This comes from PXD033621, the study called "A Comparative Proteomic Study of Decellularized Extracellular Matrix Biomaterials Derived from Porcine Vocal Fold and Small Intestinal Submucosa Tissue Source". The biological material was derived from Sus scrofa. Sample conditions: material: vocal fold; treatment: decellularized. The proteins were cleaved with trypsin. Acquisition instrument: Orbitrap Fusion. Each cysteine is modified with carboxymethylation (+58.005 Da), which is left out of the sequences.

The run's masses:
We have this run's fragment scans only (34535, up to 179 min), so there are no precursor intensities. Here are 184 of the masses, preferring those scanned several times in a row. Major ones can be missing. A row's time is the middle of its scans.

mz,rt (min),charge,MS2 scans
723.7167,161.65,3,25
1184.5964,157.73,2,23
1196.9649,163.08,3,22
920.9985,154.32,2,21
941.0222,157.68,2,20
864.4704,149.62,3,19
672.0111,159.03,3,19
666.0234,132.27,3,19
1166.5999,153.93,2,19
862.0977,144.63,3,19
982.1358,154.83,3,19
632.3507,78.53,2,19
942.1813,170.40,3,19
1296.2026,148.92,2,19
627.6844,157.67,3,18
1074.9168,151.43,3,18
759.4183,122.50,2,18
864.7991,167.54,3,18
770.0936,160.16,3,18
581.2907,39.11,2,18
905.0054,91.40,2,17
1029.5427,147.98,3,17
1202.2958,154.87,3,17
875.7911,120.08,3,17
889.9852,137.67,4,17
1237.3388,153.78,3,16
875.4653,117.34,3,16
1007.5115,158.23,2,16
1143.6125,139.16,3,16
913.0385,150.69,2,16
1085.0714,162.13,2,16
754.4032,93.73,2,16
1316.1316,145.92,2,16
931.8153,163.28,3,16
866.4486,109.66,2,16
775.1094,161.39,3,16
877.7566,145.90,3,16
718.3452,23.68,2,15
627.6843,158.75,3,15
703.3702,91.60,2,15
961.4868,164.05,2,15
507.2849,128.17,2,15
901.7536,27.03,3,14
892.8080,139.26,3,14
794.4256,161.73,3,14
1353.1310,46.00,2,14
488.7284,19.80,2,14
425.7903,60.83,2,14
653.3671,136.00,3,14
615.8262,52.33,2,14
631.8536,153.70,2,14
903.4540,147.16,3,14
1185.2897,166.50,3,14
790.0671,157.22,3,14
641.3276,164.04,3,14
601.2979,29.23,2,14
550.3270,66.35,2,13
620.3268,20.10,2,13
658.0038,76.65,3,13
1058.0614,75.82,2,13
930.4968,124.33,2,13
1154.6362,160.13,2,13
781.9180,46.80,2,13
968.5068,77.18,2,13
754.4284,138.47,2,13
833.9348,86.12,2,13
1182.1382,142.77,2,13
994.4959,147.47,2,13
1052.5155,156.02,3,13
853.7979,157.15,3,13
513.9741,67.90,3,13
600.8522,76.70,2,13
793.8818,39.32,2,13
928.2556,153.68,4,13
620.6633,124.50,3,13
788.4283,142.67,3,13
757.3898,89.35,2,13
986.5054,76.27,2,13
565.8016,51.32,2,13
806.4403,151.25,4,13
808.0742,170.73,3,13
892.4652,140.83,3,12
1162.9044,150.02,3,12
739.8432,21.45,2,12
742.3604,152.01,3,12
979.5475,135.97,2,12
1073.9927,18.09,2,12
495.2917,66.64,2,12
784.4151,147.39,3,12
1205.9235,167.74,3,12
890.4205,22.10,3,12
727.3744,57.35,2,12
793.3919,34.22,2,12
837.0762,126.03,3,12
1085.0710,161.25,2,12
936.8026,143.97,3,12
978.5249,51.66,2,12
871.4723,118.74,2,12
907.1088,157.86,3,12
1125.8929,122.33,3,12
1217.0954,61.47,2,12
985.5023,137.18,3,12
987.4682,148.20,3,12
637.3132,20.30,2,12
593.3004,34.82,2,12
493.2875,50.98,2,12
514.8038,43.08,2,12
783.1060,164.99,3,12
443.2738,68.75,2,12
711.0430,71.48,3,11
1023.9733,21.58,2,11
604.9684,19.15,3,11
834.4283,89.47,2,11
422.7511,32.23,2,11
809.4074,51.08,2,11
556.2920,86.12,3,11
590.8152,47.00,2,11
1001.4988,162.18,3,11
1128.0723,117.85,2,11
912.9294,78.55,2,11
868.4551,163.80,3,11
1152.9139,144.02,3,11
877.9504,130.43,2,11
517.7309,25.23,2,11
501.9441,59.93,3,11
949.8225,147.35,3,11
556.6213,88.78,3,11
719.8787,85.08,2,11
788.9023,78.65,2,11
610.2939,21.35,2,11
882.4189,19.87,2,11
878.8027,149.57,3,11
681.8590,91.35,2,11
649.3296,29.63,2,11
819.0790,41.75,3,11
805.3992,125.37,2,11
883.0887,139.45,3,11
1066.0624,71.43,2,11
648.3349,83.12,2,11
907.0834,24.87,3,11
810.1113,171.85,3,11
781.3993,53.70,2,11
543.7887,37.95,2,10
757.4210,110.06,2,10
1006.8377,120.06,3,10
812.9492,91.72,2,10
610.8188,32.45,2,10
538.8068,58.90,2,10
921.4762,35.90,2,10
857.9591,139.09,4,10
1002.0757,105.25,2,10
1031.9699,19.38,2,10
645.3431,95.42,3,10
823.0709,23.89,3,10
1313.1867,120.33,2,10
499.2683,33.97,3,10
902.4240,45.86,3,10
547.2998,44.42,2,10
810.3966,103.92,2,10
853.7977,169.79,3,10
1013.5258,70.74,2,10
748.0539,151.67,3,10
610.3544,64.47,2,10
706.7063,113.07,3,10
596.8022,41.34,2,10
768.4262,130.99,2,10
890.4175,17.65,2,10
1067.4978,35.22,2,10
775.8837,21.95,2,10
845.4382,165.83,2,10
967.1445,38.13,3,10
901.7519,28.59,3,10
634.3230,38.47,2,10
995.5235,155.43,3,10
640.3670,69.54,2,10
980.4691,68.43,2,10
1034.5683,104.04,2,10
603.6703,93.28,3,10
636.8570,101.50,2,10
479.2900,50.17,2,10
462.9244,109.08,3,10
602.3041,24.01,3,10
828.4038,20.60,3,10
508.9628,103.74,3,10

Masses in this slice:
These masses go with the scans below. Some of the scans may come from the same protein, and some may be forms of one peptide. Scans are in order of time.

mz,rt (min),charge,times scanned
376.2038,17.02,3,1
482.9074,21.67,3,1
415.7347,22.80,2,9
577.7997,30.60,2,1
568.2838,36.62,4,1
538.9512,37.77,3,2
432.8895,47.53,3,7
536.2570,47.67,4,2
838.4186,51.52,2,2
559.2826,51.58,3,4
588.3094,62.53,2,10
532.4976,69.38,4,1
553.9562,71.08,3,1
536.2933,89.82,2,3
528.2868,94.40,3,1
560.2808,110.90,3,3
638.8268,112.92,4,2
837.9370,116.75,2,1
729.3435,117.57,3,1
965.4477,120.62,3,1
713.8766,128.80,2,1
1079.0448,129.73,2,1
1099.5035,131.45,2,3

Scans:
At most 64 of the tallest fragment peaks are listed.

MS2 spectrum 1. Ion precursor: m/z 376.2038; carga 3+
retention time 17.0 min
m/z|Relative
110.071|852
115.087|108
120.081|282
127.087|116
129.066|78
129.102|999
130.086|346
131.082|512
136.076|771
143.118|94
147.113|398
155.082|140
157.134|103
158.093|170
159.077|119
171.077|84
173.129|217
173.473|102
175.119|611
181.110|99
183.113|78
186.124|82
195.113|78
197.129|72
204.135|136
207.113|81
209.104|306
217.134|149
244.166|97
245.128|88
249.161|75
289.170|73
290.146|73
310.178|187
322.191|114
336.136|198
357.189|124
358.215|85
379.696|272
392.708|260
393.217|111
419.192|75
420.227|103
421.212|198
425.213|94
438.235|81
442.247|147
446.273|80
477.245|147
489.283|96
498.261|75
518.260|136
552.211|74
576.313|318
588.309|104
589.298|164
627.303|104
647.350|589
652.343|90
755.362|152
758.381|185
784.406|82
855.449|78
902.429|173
Peptide call: SALAHAVQSSR (prob. 0.99)
Assigned peaks: 175.119 y1, 477.245 y4, 576.313 y5, 647.350 y6, 784.406 y7, 392.708 y7^2, 855.449 y8, 159.077 b2, 158.093 y1-NH3, 245.128 y2-NH3, 131.082 a2, 244.166 a3, 322.191 LAH internal, 110.071 Imm-H

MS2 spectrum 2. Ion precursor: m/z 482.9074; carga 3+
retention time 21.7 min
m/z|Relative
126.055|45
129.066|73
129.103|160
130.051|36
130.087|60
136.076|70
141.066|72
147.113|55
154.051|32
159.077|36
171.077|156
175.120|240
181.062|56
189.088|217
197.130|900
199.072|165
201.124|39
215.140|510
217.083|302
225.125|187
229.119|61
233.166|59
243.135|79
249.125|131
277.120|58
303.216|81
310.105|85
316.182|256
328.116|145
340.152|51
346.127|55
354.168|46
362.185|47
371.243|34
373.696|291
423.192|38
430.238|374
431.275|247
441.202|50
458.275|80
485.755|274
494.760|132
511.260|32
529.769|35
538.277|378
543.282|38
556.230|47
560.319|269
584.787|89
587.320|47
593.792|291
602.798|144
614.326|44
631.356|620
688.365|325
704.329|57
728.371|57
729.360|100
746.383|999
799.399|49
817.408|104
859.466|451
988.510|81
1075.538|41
Peptide call: ELESELDAEQKR (prob. 0.99)
Assigned peaks: 175.120 y1, 303.216 y2, 431.275 y3, 560.319 y4, 631.356 y5, 316.182 y5^2, 746.383 y6, 373.696 y6^2, 859.466 y7, 430.238 y7^2, 988.510 y8, 494.760 y8^2, 1075.538 y9, 538.277 y9^2, 602.798 y10^2, 243.135 b2, 614.326 y5-NH3, 728.371 y6-H2O, 729.360 y6-NH3, 485.755 y8-H2O^2, 593.792 y10-H2O^2, 225.125 b2-H2O, 354.168 b3-H2O, 441.202 b4-H2O, 215.140 a2, 189.088 ES-CO internal, 199.072 ES-H2O internal, 201.124 LD-CO internal, 217.083 ES internal, 229.119 LD internal, 328.116 ESE-H2O internal, 346.127 ESE internal

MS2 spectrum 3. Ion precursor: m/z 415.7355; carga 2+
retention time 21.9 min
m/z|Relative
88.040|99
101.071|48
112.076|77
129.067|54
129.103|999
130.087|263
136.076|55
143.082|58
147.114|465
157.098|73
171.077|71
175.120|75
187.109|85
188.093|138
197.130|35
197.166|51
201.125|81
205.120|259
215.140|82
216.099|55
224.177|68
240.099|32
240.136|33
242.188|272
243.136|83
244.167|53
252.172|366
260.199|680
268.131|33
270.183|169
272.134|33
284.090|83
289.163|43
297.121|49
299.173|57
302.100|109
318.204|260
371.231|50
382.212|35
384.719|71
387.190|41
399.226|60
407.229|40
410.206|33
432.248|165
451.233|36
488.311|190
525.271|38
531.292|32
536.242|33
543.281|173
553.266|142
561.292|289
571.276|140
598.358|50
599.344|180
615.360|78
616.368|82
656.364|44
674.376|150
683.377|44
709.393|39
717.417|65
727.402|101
Peptide call: (fo)-KLEGDLK (prob. 0.80); or another sequence or form (prob. 0.20)
Assigned peaks: 147.114 y1, 260.199 y2, 432.248 y4, 561.292 y5, 674.376 y6, 157.098 b1, 270.183 b2, 399.226 b3, 571.276 b5, 130.087 y1-NH3, 543.281 y5-H2O, 656.364 y6-H2O, 252.172 b2-H2O, 553.266 b5-H2O, 129.103 a1, 242.188 a2, 371.231 a3, 215.140 LE-CO internal, 243.136 LE internal, 284.090 EGD-H2O internal, 302.100 EGD internal, 88.040 Imm-D

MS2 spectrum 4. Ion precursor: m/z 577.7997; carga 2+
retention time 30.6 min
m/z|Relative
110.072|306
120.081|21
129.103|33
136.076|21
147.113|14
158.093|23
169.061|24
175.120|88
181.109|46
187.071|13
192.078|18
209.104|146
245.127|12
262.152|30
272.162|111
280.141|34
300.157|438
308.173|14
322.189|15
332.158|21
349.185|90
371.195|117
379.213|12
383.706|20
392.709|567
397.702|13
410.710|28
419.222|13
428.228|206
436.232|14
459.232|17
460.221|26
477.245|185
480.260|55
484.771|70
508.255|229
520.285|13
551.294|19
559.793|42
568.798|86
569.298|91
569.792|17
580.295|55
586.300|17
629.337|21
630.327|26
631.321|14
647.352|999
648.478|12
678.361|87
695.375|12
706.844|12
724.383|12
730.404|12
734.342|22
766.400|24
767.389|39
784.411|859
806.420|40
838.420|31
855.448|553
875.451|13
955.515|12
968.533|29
Compared with scan 1, the neutral mass is about 28.00 Da heavier. The peaks in common include that scan's y1, y4, y6, y7, y7^2 and y8. Shifted by that mass: that scan's b2 to 187.071.
Peptide call: (fo)-SALAHAVQSSR (prob. 0.85); or another sequence or form (prob. 0.15)
Assigned peaks: 175.120 y1, 262.152 y2, 349.185 y3, 477.245 y4, 647.352 y6, 784.411 y7, 392.709 y7^2, 855.448 y8, 428.228 y8^2, 968.533 y9, 484.771 y9^2, 520.285 y10^2, 187.071 b2, 300.157 b3, 371.195 b4, 508.255 b5, 678.361 b7, 806.420 b8, 158.093 y1-NH3, 245.127 y2-NH3, 332.158 y3-NH3, 459.232 y4-H2O, 460.221 y4-NH3, 629.337 y6-H2O, 630.327 y6-NH3, 766.400 y7-H2O, 767.389 y7-NH3, 383.706 y7-H2O^2, 838.420 y8-NH3, 419.222 y8-H2O^2, 169.061 b2-H2O, 875.451 b9-H2O, 272.162 a3, 480.260 a5, 568.798 precursor-H2O^2, 181.109 AH-CO internal, 209.104 AH internal, 280.141 AHA internal, 308.173 HAV internal, 322.189 LAH internal, 379.213 AHAV internal, 436.232 HAVQ internal, 110.072 Imm-H, 569.298 precursor-H2O^2 isotope

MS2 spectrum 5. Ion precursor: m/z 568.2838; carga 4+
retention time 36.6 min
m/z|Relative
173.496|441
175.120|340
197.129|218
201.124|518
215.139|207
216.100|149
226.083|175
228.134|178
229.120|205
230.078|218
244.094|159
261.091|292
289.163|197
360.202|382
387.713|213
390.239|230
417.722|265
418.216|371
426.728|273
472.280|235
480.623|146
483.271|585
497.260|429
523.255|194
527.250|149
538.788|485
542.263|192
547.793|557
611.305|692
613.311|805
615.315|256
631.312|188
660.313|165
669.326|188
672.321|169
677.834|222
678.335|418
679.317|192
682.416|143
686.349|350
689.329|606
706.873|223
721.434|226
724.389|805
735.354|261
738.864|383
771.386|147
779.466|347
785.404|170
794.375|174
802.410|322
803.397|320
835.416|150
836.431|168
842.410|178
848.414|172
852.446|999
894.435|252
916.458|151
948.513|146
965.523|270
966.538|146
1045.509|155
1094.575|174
Peptide call: KKMEGDLNEMEIQLNHANR (prob. 0.99)
Assigned peaks: 175.120 y1, 289.163 y2, 360.202 y3, 497.260 y4, 611.305 y5, 724.389 y6, 852.446 y7, 426.728 y7^2, 965.523 y8, 483.271 y8^2, 1094.575 y9, 547.793 y9^2, 613.311 y10^2, 677.834 y11^2, 689.329 b6, 802.410 b7, 916.458 b8, 1045.509 b9, 523.255 b9^2, 835.416 y7-NH3, 418.216 y7-NH3^2, 948.513 y8-NH3, 538.788 y9-H2O^2, 669.326 y11-NH3^2, 201.124 DL-CO internal, 216.100 NE-CO internal, 226.083 NE-H2O internal, 228.134 LN internal, 229.120 DL internal, 244.094 NE internal, 261.091 ME internal

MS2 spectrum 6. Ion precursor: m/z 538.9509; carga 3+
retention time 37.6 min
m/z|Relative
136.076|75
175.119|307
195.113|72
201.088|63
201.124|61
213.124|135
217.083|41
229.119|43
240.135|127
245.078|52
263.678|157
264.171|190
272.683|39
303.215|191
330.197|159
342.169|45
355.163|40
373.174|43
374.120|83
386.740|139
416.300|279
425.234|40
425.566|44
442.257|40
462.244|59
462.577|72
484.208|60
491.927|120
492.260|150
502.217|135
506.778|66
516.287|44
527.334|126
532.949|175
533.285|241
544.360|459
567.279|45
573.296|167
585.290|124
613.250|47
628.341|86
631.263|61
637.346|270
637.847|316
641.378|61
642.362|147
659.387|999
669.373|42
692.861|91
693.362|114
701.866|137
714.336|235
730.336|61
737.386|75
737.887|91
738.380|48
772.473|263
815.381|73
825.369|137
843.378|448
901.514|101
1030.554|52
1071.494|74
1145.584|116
Peptide call: (fo)-IAEKDEEIDQLKR (prob. 0.90)
Assigned peaks: 175.119 y1, 303.215 y2, 416.300 y3, 544.360 y4, 272.683 y4^2, 659.387 y5, 330.197 y5^2, 772.473 y6, 386.740 y6^2, 901.514 y7, 1030.554 y8, 1145.584 y9, 573.296 y9^2, 637.346 y10^2, 425.234 y10^3, 701.866 y11^2, 737.386 y12^2, 491.927 y12^3, 213.124 b2, 342.169 b3, 585.290 b5, 714.336 b6, 843.378 b7, 1071.494 b9, 527.334 y4-NH3, 264.171 y4-NH3^2, 641.378 y5-H2O, 642.362 y5-NH3, 442.257 y7-H2O^2, 506.778 y8-H2O^2, 628.341 y10-H2O^2, 692.861 y11-H2O^2, 195.113 b2-H2O, 567.279 b5-H2O, 825.369 b7-H2O, 815.381 a7, 532.949 precursor-H2O^3, 201.088 AE internal, 201.124 ID-CO internal, 217.083 DE-CO internal, 229.119 ID internal, 245.078 DE internal, 355.163 EKD-H2O internal, 373.174 EKD internal, 374.120 DEE internal, 502.217 EKDE internal, 425.566 y10^3 isotope, 492.260 y12^3 isotope, 533.285 precursor-H2O^3 isotope, 637.847 y10^2 isotope, 693.362 y11-H2O^2 isotope, 737.887 y12^2 isotope

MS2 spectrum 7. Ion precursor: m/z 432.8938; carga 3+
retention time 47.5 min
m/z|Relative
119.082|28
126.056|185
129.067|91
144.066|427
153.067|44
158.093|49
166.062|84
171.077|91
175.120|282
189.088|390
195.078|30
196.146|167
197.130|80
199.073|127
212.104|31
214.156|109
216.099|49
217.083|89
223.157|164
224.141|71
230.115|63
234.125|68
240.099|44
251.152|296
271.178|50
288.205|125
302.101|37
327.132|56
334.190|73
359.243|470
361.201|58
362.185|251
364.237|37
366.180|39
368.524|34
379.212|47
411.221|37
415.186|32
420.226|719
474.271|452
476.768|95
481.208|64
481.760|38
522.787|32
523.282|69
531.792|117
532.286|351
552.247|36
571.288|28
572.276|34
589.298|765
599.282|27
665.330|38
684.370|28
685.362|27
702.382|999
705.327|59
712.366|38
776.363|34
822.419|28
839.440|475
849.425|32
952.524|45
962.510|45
Peptide call: DTQIHLDDALR (prob. 0.30); or DTQLHLDDAIR (prob. 0.30); or DTQLHLDDALR (prob. 0.30)
I/L variants: identical fragment masses.
Assigned peaks for the leading candidate: 175.120 y1, 288.205 y2, 359.243 y3, 474.271 y4, 589.298 y5, 702.382 y6, 839.440 y7, 420.226 y7^2, 952.524 y8, 476.768 y8^2, 217.083 b2, 158.093 y1-NH3, 271.178 y2-NH3, 571.288 y5-H2O, 572.276 y5-NH3, 684.370 y6-H2O, 685.362 y6-NH3, 822.419 y7-NH3, 411.221 y7-H2O^2, 531.792 y9-H2O^2, 532.286 y9-NH3^2, 199.073 b2-H2O, 327.132 b3-H2O, 189.088 a2, 212.104 TQ-H2O internal, 223.157 IH-CO internal, 230.115 TQ internal, 251.152 IH internal, 302.101 DDA internal, 364.237 IHL internal, 366.180 HLD internal, 379.212 QIH internal, 415.186 LDDA internal, 481.208 HLDD internal

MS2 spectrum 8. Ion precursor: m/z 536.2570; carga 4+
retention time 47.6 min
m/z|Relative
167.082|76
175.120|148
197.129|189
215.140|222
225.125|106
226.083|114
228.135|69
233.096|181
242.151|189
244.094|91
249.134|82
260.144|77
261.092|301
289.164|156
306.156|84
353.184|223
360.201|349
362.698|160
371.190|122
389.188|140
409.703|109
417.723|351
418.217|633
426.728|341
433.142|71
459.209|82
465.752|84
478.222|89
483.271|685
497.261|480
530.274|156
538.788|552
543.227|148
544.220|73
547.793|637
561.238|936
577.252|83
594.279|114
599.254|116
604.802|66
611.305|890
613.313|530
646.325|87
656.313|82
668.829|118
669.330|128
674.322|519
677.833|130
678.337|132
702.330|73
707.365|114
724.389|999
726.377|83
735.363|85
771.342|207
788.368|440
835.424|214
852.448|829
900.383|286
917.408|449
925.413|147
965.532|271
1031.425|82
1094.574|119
Compared with scan 5, the neutral mass is about 128.11 Da lighter. The peaks in common include that scan's y7, y7^2, y8, y8^2, y9, y9^2, y10^2 and y11^2. Shifted by that mass, divided by the ion's charge: scan 5's b8 to 788.368 (b7 here), b9 to 917.408 (b8 here), b9^2 to 459.209 (b8^2 here).
Peptide call: KMEGDLNEMEIQLNHANR (prob. 0.99)
Assigned peaks: 175.120 y1, 289.164 y2, 360.201 y3, 497.261 y4, 249.134 y4^2, 611.305 y5, 306.156 y5^2, 724.389 y6, 362.698 y6^2, 852.448 y7, 426.728 y7^2, 965.532 y8, 483.271 y8^2, 1094.574 y9, 547.793 y9^2, 613.313 y10^2, 677.833 y11^2, 260.144 b2, 389.188 b3, 561.238 b5, 674.322 b6, 788.368 b7, 917.408 b8, 459.209 b8^2, 594.279 y5-NH3, 707.365 y6-NH3, 835.424 y7-NH3, 418.217 y7-NH3^2, 538.788 y9-H2O^2, 604.802 y10-NH3^2, 668.829 y11-H2O^2, 543.227 b5-H2O, 656.313 b6-H2O, 771.342 b7-NH3, 900.383 b8-NH3, 1031.425 b9-NH3, 646.325 a6, 226.083 NE-H2O internal, 228.135 LN internal, 233.096 ME-CO internal, 242.151 IQ internal, 244.094 NE internal, 261.092 ME internal, 433.142 MEGD internal, 669.330 y11-H2O^2 isotope, 678.337 y11^2 isotope

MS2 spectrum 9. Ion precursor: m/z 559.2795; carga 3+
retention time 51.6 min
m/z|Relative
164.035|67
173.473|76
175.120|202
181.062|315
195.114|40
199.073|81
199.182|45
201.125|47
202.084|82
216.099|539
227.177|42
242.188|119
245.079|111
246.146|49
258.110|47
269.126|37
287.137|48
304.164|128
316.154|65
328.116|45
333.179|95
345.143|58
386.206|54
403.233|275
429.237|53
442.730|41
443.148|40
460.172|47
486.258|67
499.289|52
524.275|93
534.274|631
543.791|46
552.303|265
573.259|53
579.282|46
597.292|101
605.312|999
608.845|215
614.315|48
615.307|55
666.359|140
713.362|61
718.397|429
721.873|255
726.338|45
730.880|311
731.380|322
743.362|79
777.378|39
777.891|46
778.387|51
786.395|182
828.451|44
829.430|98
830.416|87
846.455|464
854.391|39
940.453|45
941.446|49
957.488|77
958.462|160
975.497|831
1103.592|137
Peptide call: SQEDLKEQLAMVER (prob. 0.99)
Assigned peaks: 175.120 y1, 304.164 y2, 403.233 y3, 534.274 y4, 605.312 y5, 718.397 y6, 846.455 y7, 975.497 y8, 1103.592 y9, 552.303 y9^2, 608.845 y10^2, 666.359 y11^2, 730.880 y12^2, 216.099 b2, 345.143 b3, 460.172 b4, 573.259 b5, 958.462 b8, 287.137 y2-NH3, 386.206 y3-NH3, 828.451 y7-H2O, 829.430 y7-NH3, 957.488 y8-H2O, 543.791 y9-NH3^2, 721.873 y12-H2O^2, 786.395 y13-NH3^2, 199.073 b2-NH3, 328.116 b3-NH3, 443.148 b4-NH3, 940.453 b8-H2O, 242.188 LK internal, 245.079 ED internal, 258.110 QE internal, 486.258 EDLK internal, 499.289 LKEQ internal, 731.380 y12^2 isotope

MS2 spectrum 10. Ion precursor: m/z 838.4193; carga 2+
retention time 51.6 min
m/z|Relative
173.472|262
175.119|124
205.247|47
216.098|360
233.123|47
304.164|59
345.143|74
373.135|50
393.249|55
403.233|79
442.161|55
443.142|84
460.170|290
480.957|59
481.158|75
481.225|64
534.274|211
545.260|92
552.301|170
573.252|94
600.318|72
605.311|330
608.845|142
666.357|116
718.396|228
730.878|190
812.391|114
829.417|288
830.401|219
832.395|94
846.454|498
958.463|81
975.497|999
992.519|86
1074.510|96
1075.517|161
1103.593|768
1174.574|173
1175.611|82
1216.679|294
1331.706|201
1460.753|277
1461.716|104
Same neutral mass as scan 9, in a different charge state and at about the same time. Recurring here: that scan's y6, y7, y8, y9, y9^2, y10^2, y11^2 and y12^2.
Peptide call: SQEDLKEQLAMVER (prob. 0.99)
Assigned peaks: 175.119 y1, 304.164 y2, 403.233 y3, 534.274 y4, 605.311 y5, 718.396 y6, 846.454 y7, 975.497 y8, 1103.593 y9, 552.301 y9^2, 1216.679 y10, 608.845 y10^2, 1331.706 y11, 666.357 y11^2, 1460.753 y12, 730.878 y12^2, 216.098 b2, 345.143 b3, 460.170 b4, 573.252 b5, 830.401 b7, 958.463 b8, 442.161 b4-H2O, 443.142 b4-NH3, 812.391 b7-H2O, 545.260 a5, 829.417 precursor-H2O^2, 373.135 QED internal

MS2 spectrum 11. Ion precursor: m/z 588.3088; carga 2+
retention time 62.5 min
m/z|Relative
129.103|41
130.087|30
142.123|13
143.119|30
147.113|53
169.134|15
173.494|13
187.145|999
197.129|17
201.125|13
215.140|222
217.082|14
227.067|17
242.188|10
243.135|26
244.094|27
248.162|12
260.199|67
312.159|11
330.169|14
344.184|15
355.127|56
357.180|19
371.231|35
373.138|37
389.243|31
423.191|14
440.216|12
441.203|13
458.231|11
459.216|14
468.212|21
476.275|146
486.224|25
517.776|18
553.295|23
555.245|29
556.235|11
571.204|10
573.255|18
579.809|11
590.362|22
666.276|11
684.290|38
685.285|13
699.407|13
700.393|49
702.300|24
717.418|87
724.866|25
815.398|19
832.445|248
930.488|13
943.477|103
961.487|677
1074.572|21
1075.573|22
Peptide call: TLEDQLSELK (prob. 0.99)
Assigned peaks: 147.113 y1, 260.199 y2, 389.243 y3, 476.275 y4, 717.418 y6, 832.445 y7, 961.487 y8, 1074.572 y9, 215.140 b2, 344.184 b3, 459.216 b4, 129.103 y1-H2O, 130.087 y1-NH3, 242.188 y2-H2O, 371.231 y3-H2O, 699.407 y6-H2O, 700.393 y6-NH3, 943.477 y8-H2O, 197.129 b2-H2O, 441.203 b4-H2O, 187.145 a2, 201.125 LS internal, 217.082 SE internal, 243.135 LE internal, 244.094 DQ internal, 312.159 LSE-H2O internal, 330.169 LSE internal, 355.127 EDQ-H2O internal, 357.180 DQL internal, 373.138 EDQ internal, 458.231 QLSE internal, 486.224 LEDQ internal, 1075.573 y9 isotope

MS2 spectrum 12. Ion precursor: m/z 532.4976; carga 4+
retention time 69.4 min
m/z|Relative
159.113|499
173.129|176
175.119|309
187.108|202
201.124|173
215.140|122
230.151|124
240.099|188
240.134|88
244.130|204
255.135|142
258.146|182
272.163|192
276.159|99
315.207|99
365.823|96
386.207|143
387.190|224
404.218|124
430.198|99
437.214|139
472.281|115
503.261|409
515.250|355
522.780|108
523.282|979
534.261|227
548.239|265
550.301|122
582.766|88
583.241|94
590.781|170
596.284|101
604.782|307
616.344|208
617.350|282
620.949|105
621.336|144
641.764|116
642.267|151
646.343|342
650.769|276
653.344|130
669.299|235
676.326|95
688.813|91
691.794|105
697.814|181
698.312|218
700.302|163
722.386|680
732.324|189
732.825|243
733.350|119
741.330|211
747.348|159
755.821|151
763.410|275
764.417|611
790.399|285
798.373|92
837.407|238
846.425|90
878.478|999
Peptide call: TKLEQQVDDLEGSLEQEK, carrying a calcium ion in place of two protons (+37.947 Da) at an undetermined site (prob. 0.90)
Assigned peaks: 276.159 y2, 404.218 y3, 646.343 y5, 790.399 y7, 650.769 y11^2, 700.302 y12^2, 230.151 b2, 472.281 b4, 548.239 b9^2, 604.782 b10^2, 669.299 b11^2, 697.814 b12^2, 741.330 b13^2, 258.146 y2-H2O, 386.207 y3-H2O, 387.190 y3-NH3, 515.250 y4-H2O, 641.764 y11-H2O^2, 691.794 y12-NH3^2, 755.821 y13-NH3^2, 688.813 b12-H2O^2, 732.324 b13-H2O^2, 642.267 y11-H2O^2 isotope, 698.312 b12^2 isotope, 732.825 b13-H2O^2 isotope

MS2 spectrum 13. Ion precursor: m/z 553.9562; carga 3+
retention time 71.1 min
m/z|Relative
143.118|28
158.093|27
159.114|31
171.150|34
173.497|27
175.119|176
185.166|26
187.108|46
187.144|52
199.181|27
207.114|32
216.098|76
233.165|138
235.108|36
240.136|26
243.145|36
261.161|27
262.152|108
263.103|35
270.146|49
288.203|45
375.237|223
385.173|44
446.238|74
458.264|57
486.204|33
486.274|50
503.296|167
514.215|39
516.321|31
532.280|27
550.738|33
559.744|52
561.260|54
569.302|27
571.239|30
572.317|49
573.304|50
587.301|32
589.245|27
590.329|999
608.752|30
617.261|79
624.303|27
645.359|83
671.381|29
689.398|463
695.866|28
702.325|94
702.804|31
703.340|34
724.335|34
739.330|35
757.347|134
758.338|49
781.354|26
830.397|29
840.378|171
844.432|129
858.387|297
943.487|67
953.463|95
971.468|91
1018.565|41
Peptide call: (fo)-QLDEKDTLVSQLSR (prob. 0.90)
Assigned peaks: 175.119 y1, 262.152 y2, 375.237 y3, 503.296 y4, 590.329 y5, 689.398 y6, 1018.565 y9, 695.866 y12^2, 270.146 b2, 385.173 b3, 514.215 b4, 757.347 b6, 858.387 b7, 971.468 b8, 158.093 y1-NH3, 486.274 y4-NH3, 243.145 y4-H2O^2, 572.317 y5-H2O, 573.304 y5-NH3, 671.381 y6-H2O, 624.303 b5-H2O, 739.330 b6-H2O, 840.378 b7-H2O, 953.463 b8-H2O, 830.397 a7, 159.114 VS-CO internal, 187.108 VS internal, 216.098 SQ internal, 458.264 KDTL internal

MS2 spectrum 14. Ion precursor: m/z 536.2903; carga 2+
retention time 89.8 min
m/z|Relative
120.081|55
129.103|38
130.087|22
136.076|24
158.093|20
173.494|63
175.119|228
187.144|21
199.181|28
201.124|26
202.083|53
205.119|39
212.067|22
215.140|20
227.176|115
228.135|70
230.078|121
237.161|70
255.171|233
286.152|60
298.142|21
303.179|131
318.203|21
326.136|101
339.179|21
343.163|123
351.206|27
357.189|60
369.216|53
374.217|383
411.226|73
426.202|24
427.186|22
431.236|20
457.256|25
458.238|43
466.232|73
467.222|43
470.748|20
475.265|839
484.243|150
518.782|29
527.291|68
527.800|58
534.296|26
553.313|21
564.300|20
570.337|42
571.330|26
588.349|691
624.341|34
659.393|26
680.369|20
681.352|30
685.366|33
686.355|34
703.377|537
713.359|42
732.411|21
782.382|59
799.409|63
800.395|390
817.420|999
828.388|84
Peptide call: (fo)-LINDLTAQR (prob. 0.85); or another sequence or form (prob. 0.15)
Assigned peaks: 175.119 y1, 303.179 y2, 374.217 y3, 475.265 y4, 588.349 y5, 703.377 y6, 817.420 y7, 255.171 b2, 369.216 b3, 484.243 b4, 158.093 y1-NH3, 286.152 y2-NH3, 357.189 y3-NH3, 457.256 y4-H2O, 458.238 y4-NH3, 570.337 y5-H2O, 685.366 y6-H2O, 686.355 y6-NH3, 799.409 y7-H2O, 800.395 y7-NH3, 237.161 b2-H2O, 351.206 b3-H2O, 466.232 b4-H2O, 680.369 b6-H2O, 681.352 b6-NH3, 227.176 a2, 527.291 precursor-H2O^2, 187.144 LT-CO internal, 202.083 ND-CO internal, 215.140 LT internal, 228.135 IN internal, 230.078 ND internal, 343.163 IND internal

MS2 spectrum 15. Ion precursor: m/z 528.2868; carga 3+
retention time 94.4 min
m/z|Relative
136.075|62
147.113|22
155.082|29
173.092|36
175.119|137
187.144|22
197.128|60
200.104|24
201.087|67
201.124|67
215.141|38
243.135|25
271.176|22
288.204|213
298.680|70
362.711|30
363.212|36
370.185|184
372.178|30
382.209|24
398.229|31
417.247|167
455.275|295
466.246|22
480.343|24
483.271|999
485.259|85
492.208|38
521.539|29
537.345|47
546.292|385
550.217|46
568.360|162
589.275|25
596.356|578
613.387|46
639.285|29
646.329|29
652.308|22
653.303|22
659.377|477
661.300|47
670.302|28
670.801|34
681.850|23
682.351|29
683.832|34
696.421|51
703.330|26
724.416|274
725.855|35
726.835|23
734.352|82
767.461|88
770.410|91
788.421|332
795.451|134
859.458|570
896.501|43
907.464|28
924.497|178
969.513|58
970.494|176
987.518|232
Peptide call: (fo)-RANLLQAEIEELR (prob. 0.80); or another sequence or form (prob. 0.20)
Assigned peaks: 175.119 y1, 288.204 y2, 417.247 y3, 546.292 y4, 659.377 y5, 788.421 y6, 859.458 y7, 987.518 y8, 370.185 b3, 483.271 b4, 596.356 b5, 298.680 b5^2, 724.416 b6, 362.711 b6^2, 795.451 b7, 398.229 b7^2, 924.497 b8, 271.176 y2-NH3, 770.410 y6-H2O, 969.513 y8-H2O, 970.494 y8-NH3, 485.259 y8-H2O^2, 466.246 b4-NH3, 907.464 b8-NH3, 455.275 a4, 568.360 a5, 696.421 a6, 767.461 a7, 896.501 a8, 173.092 AE-CO internal, 200.104 QA internal, 201.087 AE internal, 215.141 EI-CO internal, 243.135 EI internal, 372.178 EIE internal

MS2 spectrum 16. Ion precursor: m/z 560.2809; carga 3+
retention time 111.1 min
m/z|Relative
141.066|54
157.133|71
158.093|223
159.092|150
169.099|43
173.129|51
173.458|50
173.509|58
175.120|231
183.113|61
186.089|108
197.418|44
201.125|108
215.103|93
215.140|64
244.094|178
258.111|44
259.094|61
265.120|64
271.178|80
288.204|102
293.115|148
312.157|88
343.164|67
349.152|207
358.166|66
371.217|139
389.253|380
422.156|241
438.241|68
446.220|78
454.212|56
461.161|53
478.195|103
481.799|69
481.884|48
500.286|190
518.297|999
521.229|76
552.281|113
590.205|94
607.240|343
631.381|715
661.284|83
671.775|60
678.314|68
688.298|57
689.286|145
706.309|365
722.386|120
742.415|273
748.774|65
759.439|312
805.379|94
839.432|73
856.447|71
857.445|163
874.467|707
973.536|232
Peptide call: NAYEEVVDQLETLR (prob. 0.99)
Assigned peaks: 175.120 y1, 288.204 y2, 389.253 y3, 518.297 y4, 631.381 y5, 759.439 y6, 874.467 y7, 973.536 y8, 186.089 b2, 349.152 b3, 478.195 b4, 607.240 b5, 706.309 b6, 805.379 b7, 271.178 y2-NH3, 500.286 y4-H2O, 742.415 y6-NH3, 371.217 y6-H2O^2, 857.445 y7-NH3, 688.298 b6-H2O, 689.286 b6-NH3, 158.093 a2, 678.314 a6, 215.103 VD internal, 215.140 TL internal, 244.094 DQ internal, 259.094 EE internal, 265.120 YE-CO internal, 293.115 YE internal, 343.164 VDQ internal, 358.166 EEV internal, 422.156 YEE internal, 521.229 YEEV internal

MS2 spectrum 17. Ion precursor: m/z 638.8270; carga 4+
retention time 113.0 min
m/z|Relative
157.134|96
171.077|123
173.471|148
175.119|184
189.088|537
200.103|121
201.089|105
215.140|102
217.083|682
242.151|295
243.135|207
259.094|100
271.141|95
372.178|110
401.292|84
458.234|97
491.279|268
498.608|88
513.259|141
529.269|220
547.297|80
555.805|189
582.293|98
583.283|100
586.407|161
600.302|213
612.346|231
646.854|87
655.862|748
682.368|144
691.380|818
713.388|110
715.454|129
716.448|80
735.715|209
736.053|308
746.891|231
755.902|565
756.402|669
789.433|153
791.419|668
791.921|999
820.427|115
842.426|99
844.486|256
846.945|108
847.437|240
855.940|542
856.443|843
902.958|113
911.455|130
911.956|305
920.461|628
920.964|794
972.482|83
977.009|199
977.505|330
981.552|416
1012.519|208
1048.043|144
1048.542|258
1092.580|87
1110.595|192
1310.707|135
Peptide call: SEIQAALEEAEASLEHEEGKILR (prob. 0.50); or SELQAALEEAEASLEHEEGKILR (prob. 0.50)
I/L variants: identical fragment masses.
Assigned peaks for the leading candidate: 175.119 y1, 401.292 y3, 586.407 y5, 715.454 y6, 844.486 y7, 981.552 y8, 491.279 y8^2, 1110.595 y9, 555.805 y9^2, 612.346 y10^2, 1310.707 y11, 655.862 y11^2, 691.380 y12^2, 755.902 y13^2, 791.419 y14^2, 855.940 y15^2, 920.461 y16^2, 977.009 y17^2, 1012.519 y18^2, 1048.043 y19^2, 217.083 b2, 458.234 b4, 529.269 b5, 600.302 b6, 713.388 b7, 842.426 b8, 1092.580 y9-H2O, 547.297 y9-NH3^2, 646.854 y11-H2O^2, 682.368 y12-H2O^2, 746.891 y13-H2O^2, 846.945 y15-H2O^2, 847.437 y15-NH3^2, 911.455 y16-H2O^2, 911.956 y16-NH3^2, 582.293 b6-H2O, 583.283 b6-NH3, 189.088 a2, 200.103 QA internal, 201.089 EA internal, 215.140 EI-CO internal, 242.151 IQ internal, 243.135 EI internal, 259.094 EE internal, 271.141 QAA internal, 372.178 LEE internal, 756.402 y13^2 isotope, 791.921 y14^2 isotope, 856.443 y15^2 isotope, 920.964 y16^2 isotope, 977.505 y17^2 isotope, 1048.542 y19^2 isotope

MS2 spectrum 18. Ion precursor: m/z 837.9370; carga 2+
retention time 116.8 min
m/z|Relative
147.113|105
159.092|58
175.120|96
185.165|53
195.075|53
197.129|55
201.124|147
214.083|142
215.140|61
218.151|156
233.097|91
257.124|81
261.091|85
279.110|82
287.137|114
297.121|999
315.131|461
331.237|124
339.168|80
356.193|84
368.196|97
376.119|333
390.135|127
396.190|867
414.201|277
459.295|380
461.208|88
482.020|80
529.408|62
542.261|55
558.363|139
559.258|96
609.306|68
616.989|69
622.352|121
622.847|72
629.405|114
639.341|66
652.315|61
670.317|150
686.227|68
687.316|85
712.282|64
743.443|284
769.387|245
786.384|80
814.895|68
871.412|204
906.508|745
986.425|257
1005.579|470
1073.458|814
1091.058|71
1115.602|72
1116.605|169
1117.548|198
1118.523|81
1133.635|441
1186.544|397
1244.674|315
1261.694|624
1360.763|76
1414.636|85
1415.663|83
Peptide call: (fo)-GQTVQQVYNAVGALAK (prob. 0.90)
Assigned peaks: 147.113 y1, 218.151 y2, 331.237 y3, 459.295 y5, 558.363 y6, 629.405 y7, 743.443 y8, 906.508 y9, 1005.579 y10, 1133.635 y11, 1261.694 y12, 1360.763 y13, 214.083 b2, 315.131 b3, 414.201 b4, 542.261 b5, 670.317 b6, 769.387 b7, 201.124 y2-NH3, 1116.605 y11-NH3, 1244.674 y12-NH3, 297.121 b3-H2O, 396.190 b4-H2O, 287.137 a3, 257.124 QQ internal, 356.193 VQQ internal

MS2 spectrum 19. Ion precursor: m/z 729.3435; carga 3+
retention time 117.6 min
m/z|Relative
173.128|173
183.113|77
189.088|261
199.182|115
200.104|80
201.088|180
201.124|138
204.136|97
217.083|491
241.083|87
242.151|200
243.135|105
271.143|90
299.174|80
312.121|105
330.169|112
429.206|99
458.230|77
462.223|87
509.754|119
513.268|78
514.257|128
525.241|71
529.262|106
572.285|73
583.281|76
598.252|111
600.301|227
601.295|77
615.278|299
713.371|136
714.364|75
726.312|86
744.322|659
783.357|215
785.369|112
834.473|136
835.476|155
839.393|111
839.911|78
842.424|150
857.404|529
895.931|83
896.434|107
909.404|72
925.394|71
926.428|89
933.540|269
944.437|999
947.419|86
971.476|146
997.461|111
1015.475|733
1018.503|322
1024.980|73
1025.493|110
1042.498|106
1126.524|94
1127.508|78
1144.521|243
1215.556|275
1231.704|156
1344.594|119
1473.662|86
Peptide call: SEIQAALEEAEASLEH(ox)EEGK (prob. 0.45); or SELQAALEEAEASLEH(ox)EEGK (prob. 0.45)
I/L variants: identical fragment masses.
Assigned peaks for the leading candidate: 204.136 y2, 462.223 y4, 615.278 y5, 744.322 y6, 857.404 y7, 429.206 y7^2, 944.437 y8, 1015.475 y9, 1144.521 y10, 1215.556 y11, 1344.594 y12, 1473.662 y13, 217.083 b2, 330.169 b3, 458.230 b4, 529.262 b5, 600.301 b6, 842.424 b8, 971.476 b9, 1042.498 b10, 598.252 y5-NH3, 726.312 y6-H2O, 839.393 y7-H2O, 926.428 y8-H2O, 997.461 y9-H2O, 1126.524 y10-H2O, 1127.508 y10-NH3, 583.281 b6-NH3, 1025.493 b10-NH3, 189.088 a2, 173.128 SL-CO internal, 183.113 SL-H2O internal, 200.104 QA internal, 201.088 EA internal, 201.124 SL internal, 242.151 IQ internal, 243.135 EI internal, 271.143 QAA internal

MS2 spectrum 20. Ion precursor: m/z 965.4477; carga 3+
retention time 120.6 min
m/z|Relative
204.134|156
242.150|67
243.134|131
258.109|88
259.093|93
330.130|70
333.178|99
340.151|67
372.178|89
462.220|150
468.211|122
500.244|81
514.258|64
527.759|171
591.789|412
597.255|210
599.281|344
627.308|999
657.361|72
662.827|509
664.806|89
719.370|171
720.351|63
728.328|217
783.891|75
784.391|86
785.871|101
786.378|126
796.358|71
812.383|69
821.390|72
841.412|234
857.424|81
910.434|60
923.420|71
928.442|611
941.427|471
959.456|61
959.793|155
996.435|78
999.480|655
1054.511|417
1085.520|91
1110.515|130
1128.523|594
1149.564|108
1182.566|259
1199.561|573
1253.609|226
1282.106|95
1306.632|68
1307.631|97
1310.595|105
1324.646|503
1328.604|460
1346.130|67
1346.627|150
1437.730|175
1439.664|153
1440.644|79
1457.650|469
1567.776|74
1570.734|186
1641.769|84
Peptide call: (pyro)-QVEQEKSEIQAALEEAEASLEHEEGK (prob. 0.90)
Assigned peaks: 204.134 y2, 333.178 y3, 462.220 y4, 599.281 y5, 728.328 y6, 841.412 y7, 928.442 y8, 999.480 y9, 500.244 y9^2, 1128.523 y10, 1199.561 y11, 1328.604 y12, 664.806 y12^2, 1457.650 y13, 1570.734 y14, 785.871 y14^2, 1641.769 y15, 821.390 y15^2, 1085.520 y20^2, 1149.564 y21^2, 340.151 b3, 468.211 b4, 597.255 b5, 812.383 b7, 941.427 b8, 1054.511 b9, 527.759 b9^2, 1182.566 b10, 591.789 b10^2, 1253.609 b11, 627.308 b11^2, 1324.646 b12, 662.827 b12^2, 1437.730 b13, 719.370 b13^2, 783.891 b14^2, 1346.130 b24^2, 910.434 y8-H2O, 1110.515 y10-H2O, 1310.595 y12-H2O, 923.420 b8-H2O, 1306.632 b12-H2O, 1307.631 b12-NH3, 784.391 a7, 959.456 precursor-H2O^3, 959.793 precursor-NH3^3, 242.150 IQ internal, 243.134 EI internal, 258.109 EQ internal, 259.093 EE internal, 330.130 EEA internal, 372.178 LEE internal, 786.378 y14^2 isotope, 1346.627 b24^2 isotope

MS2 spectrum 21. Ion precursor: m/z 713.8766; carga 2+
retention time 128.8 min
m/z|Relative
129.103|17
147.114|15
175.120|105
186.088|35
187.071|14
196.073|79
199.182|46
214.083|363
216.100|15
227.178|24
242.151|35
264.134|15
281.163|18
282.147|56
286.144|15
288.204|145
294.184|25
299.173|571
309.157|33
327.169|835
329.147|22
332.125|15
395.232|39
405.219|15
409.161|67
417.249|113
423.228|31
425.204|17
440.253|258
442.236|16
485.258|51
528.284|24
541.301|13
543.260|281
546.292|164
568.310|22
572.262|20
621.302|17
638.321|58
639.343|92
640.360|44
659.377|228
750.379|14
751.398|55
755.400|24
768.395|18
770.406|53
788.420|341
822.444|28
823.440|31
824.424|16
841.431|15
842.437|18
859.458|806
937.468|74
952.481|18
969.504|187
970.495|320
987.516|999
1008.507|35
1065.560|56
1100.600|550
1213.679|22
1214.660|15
Peptide call: (fo)-ANLLQAEIEELR (prob. 0.85); or another sequence or form (prob. 0.15)
Assigned peaks: 175.120 y1, 288.204 y2, 417.249 y3, 546.292 y4, 659.377 y5, 788.420 y6, 859.458 y7, 987.516 y8, 1100.600 y9, 1213.679 y10, 214.083 b2, 327.169 b3, 440.253 b4, 568.310 b5, 639.343 b6, 768.395 b7, 528.284 y4-H2O, 770.406 y6-H2O, 842.437 y7-NH3, 969.504 y8-H2O, 970.495 y8-NH3, 485.258 y8-H2O^2, 196.073 b2-H2O, 309.157 b3-H2O, 423.228 b4-NH3, 750.379 b7-H2O, 186.088 a2, 299.173 a3, 199.182 LL-CO internal, 227.178 LL internal, 242.151 LQ internal, 329.147 QAE internal

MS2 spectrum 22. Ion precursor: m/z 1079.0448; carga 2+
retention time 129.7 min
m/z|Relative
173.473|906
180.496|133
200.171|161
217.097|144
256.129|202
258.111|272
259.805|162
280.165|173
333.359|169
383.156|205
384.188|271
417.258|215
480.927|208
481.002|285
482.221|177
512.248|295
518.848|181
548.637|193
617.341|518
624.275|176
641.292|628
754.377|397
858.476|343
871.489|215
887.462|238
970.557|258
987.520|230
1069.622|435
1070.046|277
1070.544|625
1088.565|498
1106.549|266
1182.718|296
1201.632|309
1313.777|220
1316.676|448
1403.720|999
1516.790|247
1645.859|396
Peptide call: (fo)-NLQQEISDLTEQIAEGGKR (prob. 0.85); or another sequence or form (prob. 0.15)
Assigned peaks: 417.258 y4, 617.341 y6, 858.476 y8, 987.520 y9, 1088.565 y10, 1201.632 y11, 1316.676 y12, 1403.720 y13, 1516.790 y14, 1645.859 y15, 887.462 y16^2, 256.129 b2, 384.188 b3, 512.248 b4, 641.292 b5, 754.377 b6, 624.275 b5-NH3, 1070.046 precursor-H2O^2, 1070.544 precursor-NH3^2, 258.111 QE internal

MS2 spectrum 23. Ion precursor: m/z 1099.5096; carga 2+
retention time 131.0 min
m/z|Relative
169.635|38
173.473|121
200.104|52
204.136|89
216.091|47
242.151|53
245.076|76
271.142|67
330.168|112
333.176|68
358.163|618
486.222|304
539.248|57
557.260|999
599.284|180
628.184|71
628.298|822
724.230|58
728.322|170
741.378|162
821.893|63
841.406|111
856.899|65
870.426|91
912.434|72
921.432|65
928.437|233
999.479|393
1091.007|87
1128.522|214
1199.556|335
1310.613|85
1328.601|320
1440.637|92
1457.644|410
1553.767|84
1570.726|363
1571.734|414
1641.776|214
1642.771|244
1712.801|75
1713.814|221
Peptide call: (fo)-SEIQAALEEAEASLEHEEGK (prob. 0.45); or (fo)-SELQAALEEAEASLEHEEGK (prob. 0.45); or another sequence or form (prob. 0.10)
I/L variants: identical fragment masses.
Assigned peaks for the leading candidate: 204.136 y2, 333.176 y3, 599.284 y5, 728.322 y6, 841.406 y7, 928.437 y8, 1128.522 y10, 1328.601 y12, 1457.644 y13, 1570.726 y14, 1641.776 y15, 1712.801 y16, 856.899 y16^2, 245.076 b2, 358.163 b3, 486.222 b4, 557.260 b5, 628.298 b6, 741.378 b7, 870.426 b8, 999.479 b9, 1199.556 b11, 1440.637 y13-NH3, 912.434 y17-NH3^2, 539.248 b5-H2O, 330.168 a3, 1091.007 precursor-NH3^2, 200.104 QA internal, 242.151 IQ internal, 271.142 QAA internal, 1571.734 y14 isotope, 1642.771 y15 isotope

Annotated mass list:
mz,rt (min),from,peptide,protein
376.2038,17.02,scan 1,SALAHAVQSSR,MYH1 (or a close relative)
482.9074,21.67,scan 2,ELESELDAEQKR,a variant or close relative of MYH1
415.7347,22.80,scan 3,(fo)-KLEGDLK (uncertain),"MYH1 (or a close relative), if the peptide is right"
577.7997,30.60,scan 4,(fo)-SALAHAVQSSR,MYH1 (or a close relative)
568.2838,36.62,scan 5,KKMEGDLNEMEIQLNHANR,MYH1 (or a close relative)
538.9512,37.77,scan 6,(fo)-IAEKDEEIDQLKR,MYH1 (or a close relative)
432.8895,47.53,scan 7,DTQIHLDDALR (I or L uncertain),MYH1 (or a close relative)
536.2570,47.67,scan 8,KMEGDLNEMEIQLNHANR,MYH1 (or a close relative)
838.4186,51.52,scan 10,SQEDLKEQLAMVER,MYH1
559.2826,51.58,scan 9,SQEDLKEQLAMVER,MYH1
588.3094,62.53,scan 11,TLEDQLSELK,MYH1 (or a close relative)
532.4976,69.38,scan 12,TKLEQQVDDLEGSLEQEK with a calcium ion in place of two protons (+37.947 Da); the site is not settled,MYH1 (or a close relative)
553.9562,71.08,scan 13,(fo)-QLDEKDTLVSQLSR,MYH1
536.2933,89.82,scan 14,(fo)-LINDLTAQR,MYH1 (or a close relative)
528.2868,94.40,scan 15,(fo)-RANLLQAEIEELR (uncertain),"MYH1 (or a close relative), if the peptide is right"
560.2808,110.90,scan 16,NAYEEVVDQLETLR,a variant or close relative of MYH1
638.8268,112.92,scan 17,SEIQAALEEAEASLEHEEGKILR (I or L uncertain),MYH1 (or a close relative)
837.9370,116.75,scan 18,(fo)-GQTVQQVYNAVGALAK,MYH1 (or a close relative)
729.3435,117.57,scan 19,SEIQAALEEAEASLEH(ox)EEGK (I or L uncertain),MYH1 (or a close relative)
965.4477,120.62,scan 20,(pyro)-QVEQEKSEIQAALEEAEASLEHEEGK,MYH1 (or a close relative)
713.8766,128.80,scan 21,(fo)-ANLLQAEIEELR,MYH1 (or a close relative)
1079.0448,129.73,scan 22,(fo)-NLQQEISDLTEQIAEGGKR,MYH1 (or a close relative)
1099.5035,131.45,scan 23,(fo)-SEIQAALEEAEASLEHEEGK (I or L uncertain),MYH1 (or a close relative)

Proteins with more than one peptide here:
- Scans 1, 2, 4, 5, 6, 7, 8, 9, 10, 11, 12, 13, 14, 16, 17, 18, 19, 20, 21, 22 and 23: 18 peptides of Myosin-1 (MYH1, Q9TV61) or of its close relatives. Scans 3 and 15 may belong here too.